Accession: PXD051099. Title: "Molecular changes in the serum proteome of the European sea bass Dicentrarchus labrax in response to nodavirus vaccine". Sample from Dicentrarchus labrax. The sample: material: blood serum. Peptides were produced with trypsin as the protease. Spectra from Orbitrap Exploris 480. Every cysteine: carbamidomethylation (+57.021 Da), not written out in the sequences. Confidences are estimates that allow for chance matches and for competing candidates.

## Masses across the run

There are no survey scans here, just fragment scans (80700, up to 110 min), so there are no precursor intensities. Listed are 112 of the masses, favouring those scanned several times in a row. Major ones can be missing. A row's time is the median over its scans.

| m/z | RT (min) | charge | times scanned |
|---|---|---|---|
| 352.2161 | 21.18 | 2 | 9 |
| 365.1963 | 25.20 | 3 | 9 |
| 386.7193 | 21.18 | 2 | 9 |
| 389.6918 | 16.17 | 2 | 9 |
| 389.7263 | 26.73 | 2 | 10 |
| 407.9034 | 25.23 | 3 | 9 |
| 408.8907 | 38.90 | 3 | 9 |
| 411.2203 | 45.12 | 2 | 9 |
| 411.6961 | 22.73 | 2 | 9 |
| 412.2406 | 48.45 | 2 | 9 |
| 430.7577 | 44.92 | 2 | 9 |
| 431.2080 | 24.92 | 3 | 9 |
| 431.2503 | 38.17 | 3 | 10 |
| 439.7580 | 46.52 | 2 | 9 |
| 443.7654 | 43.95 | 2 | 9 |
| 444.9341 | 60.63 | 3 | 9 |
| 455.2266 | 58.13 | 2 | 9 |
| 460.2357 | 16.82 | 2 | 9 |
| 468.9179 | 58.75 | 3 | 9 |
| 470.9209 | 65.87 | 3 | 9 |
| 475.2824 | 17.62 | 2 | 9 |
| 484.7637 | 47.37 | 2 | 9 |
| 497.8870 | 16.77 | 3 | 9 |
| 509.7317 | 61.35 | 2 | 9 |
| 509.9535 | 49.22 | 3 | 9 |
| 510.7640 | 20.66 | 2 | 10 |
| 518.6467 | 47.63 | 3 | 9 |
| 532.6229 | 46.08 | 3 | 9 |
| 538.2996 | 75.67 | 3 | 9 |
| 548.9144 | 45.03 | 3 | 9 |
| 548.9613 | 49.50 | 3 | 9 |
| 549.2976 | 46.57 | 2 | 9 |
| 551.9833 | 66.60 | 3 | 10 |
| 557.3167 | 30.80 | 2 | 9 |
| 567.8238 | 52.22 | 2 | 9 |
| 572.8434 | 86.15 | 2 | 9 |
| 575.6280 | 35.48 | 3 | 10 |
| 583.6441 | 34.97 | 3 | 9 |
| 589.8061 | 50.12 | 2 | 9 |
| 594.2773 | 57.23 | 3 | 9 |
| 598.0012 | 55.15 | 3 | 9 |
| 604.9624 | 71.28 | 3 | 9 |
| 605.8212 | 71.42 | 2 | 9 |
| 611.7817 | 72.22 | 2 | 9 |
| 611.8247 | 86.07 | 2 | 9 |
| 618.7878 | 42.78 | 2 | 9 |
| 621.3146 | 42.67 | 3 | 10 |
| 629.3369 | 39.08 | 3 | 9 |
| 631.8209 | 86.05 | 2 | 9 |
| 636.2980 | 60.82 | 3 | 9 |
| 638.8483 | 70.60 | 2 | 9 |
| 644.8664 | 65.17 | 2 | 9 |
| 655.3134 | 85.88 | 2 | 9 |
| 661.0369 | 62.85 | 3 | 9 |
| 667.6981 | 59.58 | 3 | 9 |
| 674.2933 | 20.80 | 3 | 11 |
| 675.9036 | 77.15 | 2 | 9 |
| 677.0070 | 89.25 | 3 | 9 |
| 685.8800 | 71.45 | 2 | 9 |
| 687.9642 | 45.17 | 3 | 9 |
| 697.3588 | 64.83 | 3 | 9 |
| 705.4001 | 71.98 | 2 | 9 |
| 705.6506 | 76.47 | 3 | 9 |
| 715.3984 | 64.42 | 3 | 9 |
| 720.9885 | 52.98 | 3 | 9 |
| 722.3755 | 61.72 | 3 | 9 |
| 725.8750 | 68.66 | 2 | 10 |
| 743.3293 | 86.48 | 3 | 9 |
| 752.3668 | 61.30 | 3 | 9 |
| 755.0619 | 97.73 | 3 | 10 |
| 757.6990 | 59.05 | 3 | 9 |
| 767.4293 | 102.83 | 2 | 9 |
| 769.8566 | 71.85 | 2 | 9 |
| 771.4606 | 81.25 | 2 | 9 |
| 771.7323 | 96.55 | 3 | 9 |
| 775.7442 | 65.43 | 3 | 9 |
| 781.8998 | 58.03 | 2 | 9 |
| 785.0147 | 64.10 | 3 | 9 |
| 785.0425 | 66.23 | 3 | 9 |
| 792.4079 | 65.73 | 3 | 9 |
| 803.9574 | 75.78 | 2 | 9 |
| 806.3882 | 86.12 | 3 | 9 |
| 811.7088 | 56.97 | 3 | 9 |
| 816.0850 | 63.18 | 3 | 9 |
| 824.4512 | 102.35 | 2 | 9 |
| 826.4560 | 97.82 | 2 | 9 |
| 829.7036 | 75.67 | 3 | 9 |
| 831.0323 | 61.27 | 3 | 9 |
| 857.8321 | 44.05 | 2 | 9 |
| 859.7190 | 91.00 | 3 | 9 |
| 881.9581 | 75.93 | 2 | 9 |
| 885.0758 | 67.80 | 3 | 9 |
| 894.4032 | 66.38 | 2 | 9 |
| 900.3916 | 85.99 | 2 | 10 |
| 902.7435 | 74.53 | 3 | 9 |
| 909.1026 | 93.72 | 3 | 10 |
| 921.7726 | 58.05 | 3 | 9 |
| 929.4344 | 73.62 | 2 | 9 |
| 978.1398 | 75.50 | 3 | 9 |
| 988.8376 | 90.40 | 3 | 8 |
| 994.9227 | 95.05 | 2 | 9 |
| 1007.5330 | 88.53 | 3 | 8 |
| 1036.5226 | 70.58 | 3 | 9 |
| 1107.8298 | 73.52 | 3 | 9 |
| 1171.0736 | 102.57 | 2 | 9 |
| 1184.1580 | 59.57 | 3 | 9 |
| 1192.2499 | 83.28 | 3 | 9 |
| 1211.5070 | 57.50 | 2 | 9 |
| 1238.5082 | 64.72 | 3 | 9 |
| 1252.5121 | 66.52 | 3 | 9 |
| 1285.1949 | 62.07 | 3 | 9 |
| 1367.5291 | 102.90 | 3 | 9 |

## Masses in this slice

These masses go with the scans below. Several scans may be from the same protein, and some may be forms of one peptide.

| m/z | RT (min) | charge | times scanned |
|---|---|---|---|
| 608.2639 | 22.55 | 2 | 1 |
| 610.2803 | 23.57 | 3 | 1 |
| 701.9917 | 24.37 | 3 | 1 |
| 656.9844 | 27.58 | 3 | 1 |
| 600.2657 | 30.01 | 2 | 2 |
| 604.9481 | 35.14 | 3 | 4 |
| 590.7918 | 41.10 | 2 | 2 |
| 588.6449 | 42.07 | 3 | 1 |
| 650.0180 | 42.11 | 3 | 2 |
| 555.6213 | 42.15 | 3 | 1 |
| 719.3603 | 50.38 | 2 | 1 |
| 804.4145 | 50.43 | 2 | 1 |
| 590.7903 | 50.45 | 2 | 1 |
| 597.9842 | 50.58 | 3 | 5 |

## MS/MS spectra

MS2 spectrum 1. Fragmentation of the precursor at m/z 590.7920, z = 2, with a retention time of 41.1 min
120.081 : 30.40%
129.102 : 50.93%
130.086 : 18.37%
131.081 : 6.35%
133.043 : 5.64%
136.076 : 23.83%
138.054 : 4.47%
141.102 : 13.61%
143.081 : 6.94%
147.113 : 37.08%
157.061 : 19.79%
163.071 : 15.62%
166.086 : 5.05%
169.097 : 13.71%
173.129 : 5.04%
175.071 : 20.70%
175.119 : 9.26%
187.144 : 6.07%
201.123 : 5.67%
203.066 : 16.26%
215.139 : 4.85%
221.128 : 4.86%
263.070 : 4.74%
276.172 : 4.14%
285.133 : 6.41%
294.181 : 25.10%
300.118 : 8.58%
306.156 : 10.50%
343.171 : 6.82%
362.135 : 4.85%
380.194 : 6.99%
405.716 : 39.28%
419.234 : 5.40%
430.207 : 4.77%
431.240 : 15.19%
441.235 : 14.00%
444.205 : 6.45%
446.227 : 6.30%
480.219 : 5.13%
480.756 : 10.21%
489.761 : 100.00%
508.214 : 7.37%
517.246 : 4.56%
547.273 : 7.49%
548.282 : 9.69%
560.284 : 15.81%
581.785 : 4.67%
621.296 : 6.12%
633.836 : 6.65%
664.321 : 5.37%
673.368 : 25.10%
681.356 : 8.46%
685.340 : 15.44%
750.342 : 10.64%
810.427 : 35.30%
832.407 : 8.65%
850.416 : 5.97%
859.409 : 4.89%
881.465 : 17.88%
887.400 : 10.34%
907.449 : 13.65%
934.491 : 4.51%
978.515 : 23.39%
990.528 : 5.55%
Suggested sequence: SDPAHLEHFK (0.99)
Protein: Apolipoprotein M (A0A8C4EC96)
Fragment annotation: 147.11 y1; 294.18 y2; 431.24 y3; 560.28 y4; 673.37 y5; 810.43 y6; 405.72 y6++; 881.47 y7; 441.24 y7++; 978.52 y8; 489.76 y8++; 547.27 y9++; 203.07 b2; 300.12 b3; 508.21 b5; 621.30 b6; 750.34 b7; 887.40 b8; 444.21 b8++; 129.10 y1-H2O; 130.09 y1-NH3; 276.17 y2-H2O; 480.76 y8-H2O++; 175.07 a2; 480.22 a5; 859.41 a8; 581.79 prec-H2O++; 141.10 internal PA-CO; 169.10 internal PA; 285.13 internal HF; 306.16 internal PAH; 380.19 internal HLE; 548.28 internal PAHLE; 685.34 internal PAHLEH; 120.08 imm. F

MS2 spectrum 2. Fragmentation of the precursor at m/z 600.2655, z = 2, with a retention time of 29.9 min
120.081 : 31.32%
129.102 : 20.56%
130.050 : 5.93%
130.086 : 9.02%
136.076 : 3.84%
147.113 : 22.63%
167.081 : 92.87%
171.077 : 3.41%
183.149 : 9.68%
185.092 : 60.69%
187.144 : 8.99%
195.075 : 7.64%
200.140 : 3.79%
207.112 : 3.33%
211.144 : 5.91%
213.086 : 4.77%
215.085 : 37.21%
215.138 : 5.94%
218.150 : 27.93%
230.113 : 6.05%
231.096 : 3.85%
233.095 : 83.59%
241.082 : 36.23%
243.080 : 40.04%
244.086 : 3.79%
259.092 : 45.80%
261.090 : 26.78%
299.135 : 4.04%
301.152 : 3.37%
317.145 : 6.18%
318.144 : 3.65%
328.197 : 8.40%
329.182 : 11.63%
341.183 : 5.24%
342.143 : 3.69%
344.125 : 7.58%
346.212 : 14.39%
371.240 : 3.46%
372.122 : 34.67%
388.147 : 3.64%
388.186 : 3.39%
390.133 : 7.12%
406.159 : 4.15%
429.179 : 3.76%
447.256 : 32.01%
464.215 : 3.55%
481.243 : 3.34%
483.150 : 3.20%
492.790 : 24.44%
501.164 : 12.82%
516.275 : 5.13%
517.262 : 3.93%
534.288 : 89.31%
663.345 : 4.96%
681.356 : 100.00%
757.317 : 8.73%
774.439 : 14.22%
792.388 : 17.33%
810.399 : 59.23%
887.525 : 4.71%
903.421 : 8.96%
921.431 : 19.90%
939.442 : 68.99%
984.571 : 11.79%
Suggested sequence: EMEEFSTQAK (0.99)
Protein: Apolipoprotein M (A0A8C4EC96)
Fragment annotation: 147.11 y1; 218.15 y2; 346.21 y3; 447.26 y4; 534.29 y5; 681.36 y6; 341.18 y6++; 810.40 y7; 939.44 y8; 261.09 b2; 390.13 b3; 129.10 y1-H2O; 130.09 y1-NH3; 200.14 y2-H2O; 328.20 y3-H2O; 329.18 y3-NH3; 516.28 y5-H2O; 517.26 y5-NH3; 663.35 y6-H2O; 792.39 y7-H2O; 921.43 y8-H2O; 243.08 b2-H2O; 372.12 b3-H2O; 501.16 b4-H2O; 233.10 a2; 230.11 internal TQ; 231.10 internal EE-CO; 241.08 internal EE-H2O; 259.09 internal EE; 299.14 internal STQ-H2O; 301.15 internal TQA; 317.15 internal STQ; 388.15 internal EEF-H2O; 388.19 internal STQA; 406.16 internal EEF; 464.22 internal FSTQ; 120.08 imm. F

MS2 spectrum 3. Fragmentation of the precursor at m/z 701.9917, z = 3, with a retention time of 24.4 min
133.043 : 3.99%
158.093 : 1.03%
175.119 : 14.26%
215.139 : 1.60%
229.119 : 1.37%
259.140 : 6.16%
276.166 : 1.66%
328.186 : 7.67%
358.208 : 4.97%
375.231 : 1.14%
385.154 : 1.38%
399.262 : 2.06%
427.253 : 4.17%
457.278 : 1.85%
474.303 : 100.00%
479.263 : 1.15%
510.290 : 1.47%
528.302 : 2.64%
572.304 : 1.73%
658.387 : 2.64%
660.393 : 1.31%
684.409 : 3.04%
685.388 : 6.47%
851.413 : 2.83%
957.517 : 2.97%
Suggested sequence: ELCPEQTSSDPAAQTGEKR (0.60); or other (0.40)
Protein: Apolipoprotein M (A0A8C4EC96), if the peptide is right
Fragment annotation: 175.12 y1; 957.52 y9; 479.26 y9++; 851.41 y16++; 158.09 y1-NH3; 572.30 y5-H2O; 385.15 b3-H2O; 215.14 a2; 133.04 imm. C(cam)

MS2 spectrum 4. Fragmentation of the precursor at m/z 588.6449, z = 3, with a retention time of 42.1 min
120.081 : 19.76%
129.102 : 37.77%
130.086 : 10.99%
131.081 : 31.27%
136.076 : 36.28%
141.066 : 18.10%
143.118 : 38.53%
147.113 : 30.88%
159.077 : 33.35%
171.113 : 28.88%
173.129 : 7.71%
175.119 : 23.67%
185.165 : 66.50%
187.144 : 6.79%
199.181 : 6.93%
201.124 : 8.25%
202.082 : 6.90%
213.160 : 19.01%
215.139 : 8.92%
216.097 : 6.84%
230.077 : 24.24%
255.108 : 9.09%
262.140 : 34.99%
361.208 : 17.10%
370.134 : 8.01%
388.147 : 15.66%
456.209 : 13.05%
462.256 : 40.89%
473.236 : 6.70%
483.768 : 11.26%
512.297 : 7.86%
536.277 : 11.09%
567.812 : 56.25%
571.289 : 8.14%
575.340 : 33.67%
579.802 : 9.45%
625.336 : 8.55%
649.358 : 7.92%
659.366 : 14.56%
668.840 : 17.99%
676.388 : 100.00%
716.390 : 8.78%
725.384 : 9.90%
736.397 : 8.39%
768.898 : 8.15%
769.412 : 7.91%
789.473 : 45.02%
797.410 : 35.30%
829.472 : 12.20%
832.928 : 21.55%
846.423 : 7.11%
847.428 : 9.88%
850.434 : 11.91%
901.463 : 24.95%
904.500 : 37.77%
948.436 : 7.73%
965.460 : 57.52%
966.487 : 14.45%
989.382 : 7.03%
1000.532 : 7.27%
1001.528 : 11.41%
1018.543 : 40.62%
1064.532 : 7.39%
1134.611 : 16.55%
Suggested sequence: VAGSLSDPAHLEHFKR (0.99)
Protein: Apolipoprotein M (A0A8C4EC96)
Fragment annotation: 175.12 y1; 716.39 y5; 829.47 y6; 483.77 y7++; 1134.61 y9; 567.81 y9++; 668.84 y11++; 725.38 y12++; 768.90 y13++; 797.41 y14++; 832.93 y15++; 171.11 b2; 143.12 a2; 216.10 internal AGS; 120.08 imm. F

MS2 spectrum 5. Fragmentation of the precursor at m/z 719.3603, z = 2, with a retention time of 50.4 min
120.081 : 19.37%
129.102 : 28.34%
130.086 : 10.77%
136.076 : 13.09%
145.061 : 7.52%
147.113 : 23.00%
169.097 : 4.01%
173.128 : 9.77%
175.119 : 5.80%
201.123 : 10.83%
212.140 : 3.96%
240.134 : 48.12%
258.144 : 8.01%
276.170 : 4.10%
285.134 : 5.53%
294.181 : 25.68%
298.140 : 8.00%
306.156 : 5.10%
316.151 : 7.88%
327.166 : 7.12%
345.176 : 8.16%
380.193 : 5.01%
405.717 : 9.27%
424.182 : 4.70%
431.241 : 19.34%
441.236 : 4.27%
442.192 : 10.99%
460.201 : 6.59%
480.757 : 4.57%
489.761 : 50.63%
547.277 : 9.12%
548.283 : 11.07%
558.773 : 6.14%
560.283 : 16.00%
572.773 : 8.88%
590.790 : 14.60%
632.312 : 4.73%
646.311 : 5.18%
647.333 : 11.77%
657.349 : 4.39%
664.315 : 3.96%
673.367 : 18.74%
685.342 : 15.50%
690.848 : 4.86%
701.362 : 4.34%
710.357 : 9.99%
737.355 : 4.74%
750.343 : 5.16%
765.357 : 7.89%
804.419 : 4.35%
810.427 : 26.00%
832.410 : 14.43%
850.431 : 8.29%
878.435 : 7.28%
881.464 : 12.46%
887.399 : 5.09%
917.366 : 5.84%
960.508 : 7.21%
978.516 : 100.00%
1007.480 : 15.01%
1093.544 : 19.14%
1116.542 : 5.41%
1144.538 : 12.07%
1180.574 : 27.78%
Relative to scan 1, this peptide measures about 257.14 Da heavier. Shared peaks include scan 1's y5, y6, y6++, y7, y7++, y8, y8++ and y9++. Moved by the same mass: scan 1's b2 to 460.20 (b5 here), b5 to 765.36 (b8 here), b6 to 878.44 (b9 here), b7 to 1007.48 (b10 here), b8 to 1144.54 (b11 here).
Suggested sequence: GSLSDPAHLEHFK (0.99)
Protein: Apolipoprotein M (A0A8C4EC96)
Fragment annotation: 147.11 y1; 294.18 y2; 431.24 y3; 560.28 y4; 673.37 y5; 810.43 y6; 405.72 y6++; 881.46 y7; 441.24 y7++; 978.52 y8; 489.76 y8++; 1093.54 y9; 547.28 y9++; 1180.57 y10; 590.79 y10++; 647.33 y11++; 690.85 y12++; 145.06 b2; 258.14 b3; 345.18 b4; 460.20 b5; 765.36 b8; 878.44 b9; 1007.48 b10; 1144.54 b11; 572.77 b11++; 646.31 b12++; 129.10 y1-H2O; 130.09 y1-NH3; 276.17 y2-H2O; 960.51 y8-H2O; 480.76 y8-H2O++; 240.13 b3-H2O; 327.17 b4-H2O; 442.19 b5-H2O; 737.36 a8; 1116.54 a11; 710.36 prec-H2O++; 169.10 internal PA; 173.13 internal SL-CO; 201.12 internal SL; 285.13 internal HF; 298.14 internal LSD-H2O; 306.16 internal PAH; 316.15 internal LSD; 380.19 internal HLE; 548.28 internal PAHLE; 685.34 internal PAHLEH; 120.08 imm. F

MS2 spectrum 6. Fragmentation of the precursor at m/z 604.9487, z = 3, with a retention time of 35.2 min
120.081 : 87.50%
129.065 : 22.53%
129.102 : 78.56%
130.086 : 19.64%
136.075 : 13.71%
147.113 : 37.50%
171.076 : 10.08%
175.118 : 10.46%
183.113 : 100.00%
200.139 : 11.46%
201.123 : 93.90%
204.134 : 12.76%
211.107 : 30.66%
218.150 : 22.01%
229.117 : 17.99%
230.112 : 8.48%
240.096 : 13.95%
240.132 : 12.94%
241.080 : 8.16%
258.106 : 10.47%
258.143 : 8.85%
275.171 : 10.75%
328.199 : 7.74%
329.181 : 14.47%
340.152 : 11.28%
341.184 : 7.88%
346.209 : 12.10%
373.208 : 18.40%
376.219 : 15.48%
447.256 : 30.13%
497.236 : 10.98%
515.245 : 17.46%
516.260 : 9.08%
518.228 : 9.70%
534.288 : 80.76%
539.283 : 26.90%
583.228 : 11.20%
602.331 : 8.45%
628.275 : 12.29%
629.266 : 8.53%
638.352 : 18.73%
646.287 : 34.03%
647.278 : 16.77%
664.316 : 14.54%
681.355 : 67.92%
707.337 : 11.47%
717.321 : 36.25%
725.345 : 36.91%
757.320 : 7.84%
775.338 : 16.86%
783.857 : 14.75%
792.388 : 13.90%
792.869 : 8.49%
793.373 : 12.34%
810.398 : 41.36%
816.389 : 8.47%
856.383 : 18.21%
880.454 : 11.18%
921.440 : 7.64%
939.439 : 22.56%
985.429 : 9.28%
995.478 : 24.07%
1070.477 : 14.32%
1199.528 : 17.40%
Compared with scan 2, this peptide measures about 613.31 Da heavier. Recurring here: scan 2's y2, y3, y4, y5, y6, y6++, y7 and y8.
Suggested sequence: EVEQKEMEEFSTQAK (0.99)
Protein: Apolipoprotein M (A0A8C4EC96)
Fragment annotation: 147.11 y1; 218.15 y2; 346.21 y3; 447.26 y4; 534.29 y5; 681.36 y6; 341.18 y6++; 810.40 y7; 939.44 y8; 1070.48 y9; 1199.53 y10; 664.32 y11++; 792.87 y13++; 229.12 b2; 129.10 y1-H2O; 130.09 y1-NH3; 200.14 y2-H2O; 328.20 y3-H2O; 329.18 y3-NH3; 792.39 y7-H2O; 793.37 y7-NH3; 921.44 y8-H2O; 783.86 y13-H2O++; 211.11 b2-H2O; 340.15 b3-H2O; 725.35 b6-H2O; 856.38 b7-H2O; 985.43 b8-H2O; 201.12 a2; 230.11 internal TQ; 240.10 internal EQ-H2O; 258.11 internal EQ; 518.23 internal KEME; 120.08 imm. F
Looks chimeric with: KEADAMAVDGGQVYTAGK (3+, m/z 604.29): 204.13 y2; 258.14 b2; 275.17 y3; 376.22 y4; 515.25 b5; 539.28 y5; 638.35 y6; 646.29 b6; 717.32 b7; 816.39 b8; 880.45 y9; 995.48 y10

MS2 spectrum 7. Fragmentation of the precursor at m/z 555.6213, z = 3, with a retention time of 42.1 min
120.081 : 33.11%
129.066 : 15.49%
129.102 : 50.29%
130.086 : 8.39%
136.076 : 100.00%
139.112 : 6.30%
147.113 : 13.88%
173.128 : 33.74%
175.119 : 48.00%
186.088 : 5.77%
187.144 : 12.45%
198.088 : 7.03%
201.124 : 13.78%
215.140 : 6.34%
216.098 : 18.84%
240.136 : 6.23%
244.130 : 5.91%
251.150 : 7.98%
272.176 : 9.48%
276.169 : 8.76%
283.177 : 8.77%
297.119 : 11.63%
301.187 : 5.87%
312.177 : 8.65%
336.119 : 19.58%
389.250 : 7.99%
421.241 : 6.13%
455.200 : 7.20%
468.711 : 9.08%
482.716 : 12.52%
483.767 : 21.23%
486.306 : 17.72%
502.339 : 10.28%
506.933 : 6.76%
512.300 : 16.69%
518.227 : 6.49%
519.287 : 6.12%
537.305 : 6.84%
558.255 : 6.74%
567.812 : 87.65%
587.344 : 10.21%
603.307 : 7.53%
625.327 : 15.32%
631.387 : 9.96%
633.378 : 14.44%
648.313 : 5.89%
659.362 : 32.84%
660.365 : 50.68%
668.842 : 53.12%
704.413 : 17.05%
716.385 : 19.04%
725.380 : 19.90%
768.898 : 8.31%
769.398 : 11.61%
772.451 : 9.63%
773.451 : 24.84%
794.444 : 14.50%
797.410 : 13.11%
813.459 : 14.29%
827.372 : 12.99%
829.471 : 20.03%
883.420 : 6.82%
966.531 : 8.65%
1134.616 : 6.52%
Against scan 4, the neutral mass is about 99.07 Da lighter. Shared peaks include scan 4's y6, y7++, y9, y9++, y11++, y12++, y13++ and y14++.
Suggested sequence: AGSLSDPAHLEHFKR (0.99)
Protein: Apolipoprotein M (A0A8C4EC96)
Fragment annotation: 175.12 y1; 587.34 y4; 716.39 y5; 829.47 y6; 966.53 y7; 483.77 y7++; 519.29 y8++; 1134.62 y9; 567.81 y9++; 625.33 y10++; 668.84 y11++; 725.38 y12++; 768.90 y13++; 797.41 y14++; 129.07 b2; 216.10 b3; 198.09 b3-H2O; 120.08 imm. F; 769.40 y13++ iso1

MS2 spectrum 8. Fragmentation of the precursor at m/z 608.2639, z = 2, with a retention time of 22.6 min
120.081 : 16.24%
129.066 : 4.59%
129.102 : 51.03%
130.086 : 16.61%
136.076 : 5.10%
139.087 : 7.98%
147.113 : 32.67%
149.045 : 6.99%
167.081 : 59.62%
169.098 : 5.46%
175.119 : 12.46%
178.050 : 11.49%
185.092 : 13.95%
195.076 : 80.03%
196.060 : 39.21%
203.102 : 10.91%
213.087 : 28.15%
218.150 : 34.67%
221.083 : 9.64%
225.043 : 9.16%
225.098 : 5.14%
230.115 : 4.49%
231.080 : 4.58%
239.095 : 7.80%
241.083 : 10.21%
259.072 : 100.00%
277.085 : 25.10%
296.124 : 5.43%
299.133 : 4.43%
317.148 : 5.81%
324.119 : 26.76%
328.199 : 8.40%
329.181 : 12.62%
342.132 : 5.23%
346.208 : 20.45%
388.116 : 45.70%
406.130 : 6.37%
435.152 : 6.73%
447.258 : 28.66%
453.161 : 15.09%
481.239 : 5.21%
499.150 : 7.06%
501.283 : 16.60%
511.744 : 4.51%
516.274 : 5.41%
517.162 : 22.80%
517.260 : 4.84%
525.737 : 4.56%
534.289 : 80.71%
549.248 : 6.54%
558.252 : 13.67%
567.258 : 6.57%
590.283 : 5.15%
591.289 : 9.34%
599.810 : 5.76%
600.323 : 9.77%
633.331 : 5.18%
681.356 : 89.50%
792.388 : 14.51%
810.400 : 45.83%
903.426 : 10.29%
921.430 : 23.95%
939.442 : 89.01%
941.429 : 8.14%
Against scan 2, the neutral mass is about 16.00 Da heavier. Recurring here: that scan's y1, y2, y3, y4, y5, y6, y7 and y8. Shifted by that mass: that scan's b2 to 277.09, b3 to 406.13.
Suggested sequence: EM[Oxidation]EEFSTQAK (0.99)
Protein: Apolipoprotein M (A0A8C4EC96)
Fragment annotation: 147.11 y1; 218.15 y2; 346.21 y3; 447.26 y4; 534.29 y5; 681.36 y6; 810.40 y7; 939.44 y8; 277.09 b2; 406.13 b3; 129.10 y1-H2O; 130.09 y1-NH3; 328.20 y3-H2O; 329.18 y3-NH3; 516.27 y5-H2O; 517.26 y5-NH3; 792.39 y7-H2O; 921.43 y8-H2O; 213.09 b2-CH4SO; 259.07 b2-H2O; 342.13 b3-CH4SO; 388.12 b3-H2O; 517.16 b4-H2O; 230.12 internal TQ; 299.13 internal STQ-H2O; 317.15 internal STQ; 120.08 imm. F

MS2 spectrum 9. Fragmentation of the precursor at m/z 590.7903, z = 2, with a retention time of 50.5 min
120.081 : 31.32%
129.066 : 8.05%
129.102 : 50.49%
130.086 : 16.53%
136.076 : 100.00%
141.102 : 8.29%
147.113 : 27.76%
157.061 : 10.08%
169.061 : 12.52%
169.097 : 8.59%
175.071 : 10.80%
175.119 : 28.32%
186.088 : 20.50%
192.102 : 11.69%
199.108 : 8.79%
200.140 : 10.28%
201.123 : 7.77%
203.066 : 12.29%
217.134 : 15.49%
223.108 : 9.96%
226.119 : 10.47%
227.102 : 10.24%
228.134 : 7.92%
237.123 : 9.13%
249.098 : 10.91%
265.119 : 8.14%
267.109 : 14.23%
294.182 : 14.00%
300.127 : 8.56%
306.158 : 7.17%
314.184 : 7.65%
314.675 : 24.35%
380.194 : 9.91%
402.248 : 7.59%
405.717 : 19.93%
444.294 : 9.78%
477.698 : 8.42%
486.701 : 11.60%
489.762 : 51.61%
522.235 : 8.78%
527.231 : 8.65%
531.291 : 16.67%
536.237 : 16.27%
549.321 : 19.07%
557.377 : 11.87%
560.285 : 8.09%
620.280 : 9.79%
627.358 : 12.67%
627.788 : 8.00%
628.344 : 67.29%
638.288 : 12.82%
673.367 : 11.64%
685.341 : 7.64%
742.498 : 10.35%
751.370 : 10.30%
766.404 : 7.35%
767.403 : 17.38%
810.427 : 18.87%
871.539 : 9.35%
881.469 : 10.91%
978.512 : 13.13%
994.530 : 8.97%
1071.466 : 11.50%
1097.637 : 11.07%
Same precursor as scan 1, but 9 min later. The peaks in common include scan 1's y2, y4, y5, y6, y6++, y7, y8 and y8++.
Suggested sequence: SDPAHLEHFK (0.99)
Protein: Apolipoprotein M (A0A8C4EC96)
Fragment annotation: 147.11 y1; 294.18 y2; 560.29 y4; 673.37 y5; 810.43 y6; 405.72 y6++; 881.47 y7; 978.51 y8; 489.76 y8++; 203.07 b2; 129.10 y1-H2O; 130.09 y1-NH3; 175.07 a2; 306.16 internal PAH; 380.19 internal HLE; 685.34 internal PAHLEH; 120.08 imm. F

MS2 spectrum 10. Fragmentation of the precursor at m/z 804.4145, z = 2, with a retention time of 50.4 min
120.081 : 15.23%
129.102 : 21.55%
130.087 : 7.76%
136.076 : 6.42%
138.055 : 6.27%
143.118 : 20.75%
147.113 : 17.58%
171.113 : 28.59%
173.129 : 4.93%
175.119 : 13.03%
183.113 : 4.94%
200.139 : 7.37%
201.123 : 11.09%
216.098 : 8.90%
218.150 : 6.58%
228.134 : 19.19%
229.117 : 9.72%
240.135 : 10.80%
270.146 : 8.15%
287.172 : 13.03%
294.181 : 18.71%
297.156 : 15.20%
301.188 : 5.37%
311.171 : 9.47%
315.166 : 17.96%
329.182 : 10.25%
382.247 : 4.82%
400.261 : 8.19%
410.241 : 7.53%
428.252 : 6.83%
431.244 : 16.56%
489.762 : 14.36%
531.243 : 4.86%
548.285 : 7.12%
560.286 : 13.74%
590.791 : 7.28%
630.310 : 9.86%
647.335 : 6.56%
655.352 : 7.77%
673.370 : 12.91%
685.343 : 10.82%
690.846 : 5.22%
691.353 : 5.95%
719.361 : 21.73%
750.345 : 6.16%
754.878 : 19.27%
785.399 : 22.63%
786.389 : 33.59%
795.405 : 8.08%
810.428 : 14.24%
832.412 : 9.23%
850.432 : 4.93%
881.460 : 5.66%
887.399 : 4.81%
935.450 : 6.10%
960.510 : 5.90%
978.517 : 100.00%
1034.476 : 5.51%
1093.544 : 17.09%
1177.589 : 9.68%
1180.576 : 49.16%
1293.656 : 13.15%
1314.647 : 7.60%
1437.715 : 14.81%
Relative to scan 4, the neutral mass is about 156.10 Da lighter. Shared peaks include scan 4's b2. Shifted by that mass, divided by the ion's charge: that scan's y5 to 560.29 (y4 here), y6 to 673.37 (y5 here), y9 to 978.52 (y8 here), y9++ to 489.76 (y8++ here), y11++ to 590.79 (y10++ here).
Suggested sequence: VAGSLSDPAHLEHFK (0.99)
Protein: Apolipoprotein M (A0A8C4EC96)
Fragment annotation: 147.11 y1; 294.18 y2; 431.24 y3; 560.29 y4; 673.37 y5; 810.43 y6; 881.46 y7; 978.52 y8; 489.76 y8++; 1093.54 y9; 1180.58 y10; 590.79 y10++; 1293.66 y11; 647.34 y11++; 690.85 y12++; 1437.72 y13; 719.36 y13++; 754.88 y14++; 171.11 b2; 228.13 b3; 315.17 b4; 428.25 b5; 630.31 b7; 935.45 b10; 1177.59 b12; 1314.65 b13; 129.10 y1-H2O; 130.09 y1-NH3; 655.35 y5-H2O; 960.51 y8-H2O; 297.16 b4-H2O; 410.24 b5-H2O; 143.12 a2; 200.14 a3; 287.17 a4; 795.41 prec-H2O++; 173.13 internal SL-CO; 183.11 internal SL-H2O; 201.12 internal SL; 216.10 internal AGS; 329.18 internal AGSL; 548.29 internal PAHLE; 685.34 internal PAHLEH; 120.08 imm. F; 691.35 y12++ iso1

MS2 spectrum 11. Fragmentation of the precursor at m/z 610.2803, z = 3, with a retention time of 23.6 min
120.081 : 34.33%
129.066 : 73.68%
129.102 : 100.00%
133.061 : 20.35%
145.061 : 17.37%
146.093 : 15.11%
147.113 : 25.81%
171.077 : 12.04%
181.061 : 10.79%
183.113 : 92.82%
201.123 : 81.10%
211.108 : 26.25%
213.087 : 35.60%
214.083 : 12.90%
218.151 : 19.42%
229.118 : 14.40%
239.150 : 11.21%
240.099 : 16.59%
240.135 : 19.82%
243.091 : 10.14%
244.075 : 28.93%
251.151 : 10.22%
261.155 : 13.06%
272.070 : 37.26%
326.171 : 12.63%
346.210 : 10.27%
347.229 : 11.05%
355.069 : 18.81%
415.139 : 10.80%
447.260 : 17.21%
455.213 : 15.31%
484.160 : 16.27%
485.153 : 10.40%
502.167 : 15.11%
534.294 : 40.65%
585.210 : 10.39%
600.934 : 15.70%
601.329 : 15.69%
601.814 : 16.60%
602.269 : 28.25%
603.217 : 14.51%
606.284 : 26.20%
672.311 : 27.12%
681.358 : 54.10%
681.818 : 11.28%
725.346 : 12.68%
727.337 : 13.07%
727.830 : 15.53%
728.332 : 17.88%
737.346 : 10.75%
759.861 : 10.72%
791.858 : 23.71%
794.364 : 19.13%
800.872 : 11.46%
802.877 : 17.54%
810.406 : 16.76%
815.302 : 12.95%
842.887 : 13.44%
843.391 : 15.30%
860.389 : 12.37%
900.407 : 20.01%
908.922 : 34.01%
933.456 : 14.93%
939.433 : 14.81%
Relative to scan 6, this peptide measures about 15.99 Da heavier. The peaks in common include scan 6's y1, y2, y3, y4, y5, y6, y7 and y8. Moved by the same mass, divided by the ion's charge: that scan's y11++ to 672.31, y13++ to 800.87.
Suggested sequence: EVEQKEM[Oxidation]EEFSTQAK (0.99)
Protein: Apolipoprotein M (A0A8C4EC96)
Fragment annotation: 147.11 y1; 218.15 y2; 346.21 y3; 447.26 y4; 534.29 y5; 681.36 y6; 810.41 y7; 939.43 y8; 672.31 y11++; 800.87 y13++; 229.12 b2; 129.10 y1-H2O; 727.34 y12-H2O++; 727.83 y12-NH3++; 791.86 y13-H2O++; 211.11 b2-H2O; 725.35 b6-H2O; 201.12 a2; 120.08 imm. F; 728.33 y12-NH3++ iso1

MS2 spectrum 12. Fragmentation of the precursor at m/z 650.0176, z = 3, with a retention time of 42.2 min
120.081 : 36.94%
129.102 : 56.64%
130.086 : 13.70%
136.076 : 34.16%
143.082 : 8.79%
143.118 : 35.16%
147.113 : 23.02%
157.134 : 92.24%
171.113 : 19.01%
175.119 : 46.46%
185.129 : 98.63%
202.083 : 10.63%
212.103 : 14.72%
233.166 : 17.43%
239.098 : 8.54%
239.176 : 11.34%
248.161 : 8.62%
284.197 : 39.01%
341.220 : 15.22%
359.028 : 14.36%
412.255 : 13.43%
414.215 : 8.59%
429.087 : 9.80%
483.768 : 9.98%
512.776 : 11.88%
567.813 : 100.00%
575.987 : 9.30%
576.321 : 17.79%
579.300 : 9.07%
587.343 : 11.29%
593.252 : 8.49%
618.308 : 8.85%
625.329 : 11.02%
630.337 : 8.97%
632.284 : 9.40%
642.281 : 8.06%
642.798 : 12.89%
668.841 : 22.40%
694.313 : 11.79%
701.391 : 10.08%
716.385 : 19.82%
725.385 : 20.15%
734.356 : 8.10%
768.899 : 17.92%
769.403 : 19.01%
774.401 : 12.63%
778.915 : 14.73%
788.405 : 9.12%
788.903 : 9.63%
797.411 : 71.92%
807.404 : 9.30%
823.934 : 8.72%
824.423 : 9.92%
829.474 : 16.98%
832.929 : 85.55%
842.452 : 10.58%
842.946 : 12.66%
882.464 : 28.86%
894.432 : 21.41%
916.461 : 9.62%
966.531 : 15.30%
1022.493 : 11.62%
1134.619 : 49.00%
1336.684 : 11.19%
Relative to scan 4, the neutral mass is about 184.12 Da heavier. The peaks in common include scan 4's y7++, y9, y9++, y11++, y12++, y13++, y14++ and y15++.
Suggested sequence: ALVAGSLSDPAHLEHFKR (0.99)
Protein: Apolipoprotein M (A0A8C4EC96)
Fragment annotation: 175.12 y1; 587.34 y4; 716.39 y5; 829.47 y6; 966.53 y7; 483.77 y7++; 1134.62 y9; 567.81 y9++; 625.33 y10++; 1336.68 y11; 668.84 y11++; 725.39 y12++; 768.90 y13++; 797.41 y14++; 832.93 y15++; 882.46 y16++; 185.13 b2; 284.20 b3; 412.26 b5; 788.41 y14-H2O++; 788.90 y14-NH3++; 824.42 y15-NH3++; 157.13 a2; 143.12 internal VA-CO; 171.11 internal VA; 341.22 internal LVAG; 120.08 imm. F; 769.40 y13++ iso1

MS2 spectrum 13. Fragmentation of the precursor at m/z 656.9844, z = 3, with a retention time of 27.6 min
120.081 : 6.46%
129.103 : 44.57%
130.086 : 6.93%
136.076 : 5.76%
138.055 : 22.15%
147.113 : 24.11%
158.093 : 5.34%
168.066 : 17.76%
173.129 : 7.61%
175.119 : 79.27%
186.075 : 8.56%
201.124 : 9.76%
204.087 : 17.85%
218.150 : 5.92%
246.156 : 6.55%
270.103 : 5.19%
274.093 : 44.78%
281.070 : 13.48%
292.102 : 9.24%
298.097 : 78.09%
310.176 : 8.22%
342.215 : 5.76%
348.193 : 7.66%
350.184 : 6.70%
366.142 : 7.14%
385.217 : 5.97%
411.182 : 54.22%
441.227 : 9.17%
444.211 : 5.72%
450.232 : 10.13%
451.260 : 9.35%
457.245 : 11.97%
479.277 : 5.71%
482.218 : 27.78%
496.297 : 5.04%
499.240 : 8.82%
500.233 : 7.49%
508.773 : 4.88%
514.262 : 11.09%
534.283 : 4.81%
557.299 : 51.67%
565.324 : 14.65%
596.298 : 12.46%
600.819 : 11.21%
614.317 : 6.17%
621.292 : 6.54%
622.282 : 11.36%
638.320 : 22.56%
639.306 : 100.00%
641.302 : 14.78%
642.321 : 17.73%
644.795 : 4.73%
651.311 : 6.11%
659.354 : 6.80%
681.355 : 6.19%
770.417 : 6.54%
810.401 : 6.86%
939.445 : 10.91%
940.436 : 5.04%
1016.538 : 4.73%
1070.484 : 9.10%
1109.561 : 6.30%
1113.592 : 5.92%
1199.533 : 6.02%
Compared with scan 6, this peptide measures about 156.11 Da heavier. The peaks in common include that scan's y1, y2, y5, y6, y7, y8, y9 and y10. Moved by the same mass: that scan's b2 to 385.22 (b3 here).
Suggested sequence: REVEQKEMEEFSTQAK (0.99)
Protein: Apolipoprotein M (A0A8C4EC96)
Fragment annotation: 147.11 y1; 218.15 y2; 534.28 y5; 681.36 y6; 810.40 y7; 939.45 y8; 1070.48 y9; 1199.53 y10; 385.22 b3; 514.26 b4; 642.32 b5; 770.42 b6; 450.23 b7++; 644.80 b10++; 129.10 y1-H2O; 130.09 y1-NH3; 201.12 y2-NH3; 441.23 b7-H2O++; 651.31 prec-NH3+++; 120.08 imm. F

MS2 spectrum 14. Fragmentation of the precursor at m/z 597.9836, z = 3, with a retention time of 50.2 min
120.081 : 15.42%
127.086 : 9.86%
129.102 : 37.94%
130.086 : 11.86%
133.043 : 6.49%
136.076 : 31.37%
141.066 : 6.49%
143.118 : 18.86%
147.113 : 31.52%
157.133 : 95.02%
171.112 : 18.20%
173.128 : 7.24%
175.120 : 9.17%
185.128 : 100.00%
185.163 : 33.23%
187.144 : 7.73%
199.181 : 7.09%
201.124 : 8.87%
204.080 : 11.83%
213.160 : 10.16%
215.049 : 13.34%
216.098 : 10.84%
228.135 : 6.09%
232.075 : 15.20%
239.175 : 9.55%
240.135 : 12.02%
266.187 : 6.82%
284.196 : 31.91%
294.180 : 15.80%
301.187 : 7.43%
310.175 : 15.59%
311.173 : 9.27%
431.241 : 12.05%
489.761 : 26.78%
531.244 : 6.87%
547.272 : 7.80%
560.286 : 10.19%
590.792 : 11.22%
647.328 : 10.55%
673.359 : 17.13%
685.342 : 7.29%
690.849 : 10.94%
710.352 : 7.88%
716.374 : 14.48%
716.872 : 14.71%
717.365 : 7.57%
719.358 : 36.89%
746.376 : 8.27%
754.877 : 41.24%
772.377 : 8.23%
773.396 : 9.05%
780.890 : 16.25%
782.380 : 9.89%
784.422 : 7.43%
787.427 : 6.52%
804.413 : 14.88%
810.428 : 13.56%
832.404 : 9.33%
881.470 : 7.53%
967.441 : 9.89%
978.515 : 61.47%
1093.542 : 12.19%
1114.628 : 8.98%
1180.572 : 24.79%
Relative to scan 12, this peptide measures about 156.10 Da lighter. Recurring here: that scan's b2 and b3. Moved by the same mass: scan 12's y4 to 431.24 (y3 here), y5 to 560.29 (y4 here), y6 to 673.36 (y5 here), y7 to 810.43 (y6 here), y9 to 978.52 (y8 here).
Suggested sequence: ALVAGSLSDPAHLEHFK (0.99)
Protein: Apolipoprotein M (A0A8C4EC96)
Fragment annotation: 147.11 y1; 294.18 y2; 431.24 y3; 560.29 y4; 673.36 y5; 810.43 y6; 881.47 y7; 978.52 y8; 489.76 y8++; 1093.54 y9; 547.27 y9++; 1180.57 y10; 590.79 y10++; 647.33 y11++; 690.85 y12++; 719.36 y13++; 754.88 y14++; 804.41 y15++; 185.13 b2; 284.20 b3; 129.10 y1-H2O; 130.09 y1-NH3; 710.35 y13-H2O++; 266.19 b3-H2O; 157.13 a2; 143.12 internal VA-CO; 171.11 internal VA; 173.13 internal SL-CO; 185.16 internal LV-CO; 201.12 internal SL; 213.16 internal LV; 216.10 internal AGS; 228.14 internal VAG; 685.34 internal PAHLEH; 120.08 imm. F

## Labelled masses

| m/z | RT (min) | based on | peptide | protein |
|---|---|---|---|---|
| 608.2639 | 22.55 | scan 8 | EM[Oxidation]EEFSTQAK | Apolipoprotein M (A0A8C4EC96) |
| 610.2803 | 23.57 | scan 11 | EVEQKEM[Oxidation]EEFSTQAK | Apolipoprotein M (A0A8C4EC96) |
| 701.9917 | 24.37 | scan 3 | ELCPEQTSSDPAAQTGEKR (uncertain) | Apolipoprotein M (A0A8C4EC96), if the peptide is right |
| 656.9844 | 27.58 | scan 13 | REVEQKEMEEFSTQAK | Apolipoprotein M (A0A8C4EC96) |
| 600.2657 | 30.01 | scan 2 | EMEEFSTQAK | Apolipoprotein M (A0A8C4EC96) |
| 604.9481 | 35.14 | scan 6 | EVEQKEMEEFSTQAK | Apolipoprotein M (A0A8C4EC96) |
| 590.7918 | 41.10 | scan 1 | SDPAHLEHFK | Apolipoprotein M (A0A8C4EC96) |
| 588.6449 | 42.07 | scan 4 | VAGSLSDPAHLEHFKR | Apolipoprotein M (A0A8C4EC96) |
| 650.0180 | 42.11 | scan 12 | ALVAGSLSDPAHLEHFKR | Apolipoprotein M (A0A8C4EC96) |
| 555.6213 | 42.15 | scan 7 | AGSLSDPAHLEHFKR | Apolipoprotein M (A0A8C4EC96) |
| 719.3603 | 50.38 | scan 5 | GSLSDPAHLEHFK | Apolipoprotein M (A0A8C4EC96) |
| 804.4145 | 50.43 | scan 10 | VAGSLSDPAHLEHFK | Apolipoprotein M (A0A8C4EC96) |
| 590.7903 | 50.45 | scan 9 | SDPAHLEHFK | Apolipoprotein M (A0A8C4EC96) |
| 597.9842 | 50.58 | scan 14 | ALVAGSLSDPAHLEHFK | Apolipoprotein M (A0A8C4EC96) |

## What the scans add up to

- Scans 1, 2, 4, 5, 6, 7, 8, 9, 10, 11, 12, 13 and 14: 10 peptides of Apolipoprotein M (A0A8C4EC96). These scans cover residues 53-70 and 151-166 of its 204 residues. Scan 3 may belong here too.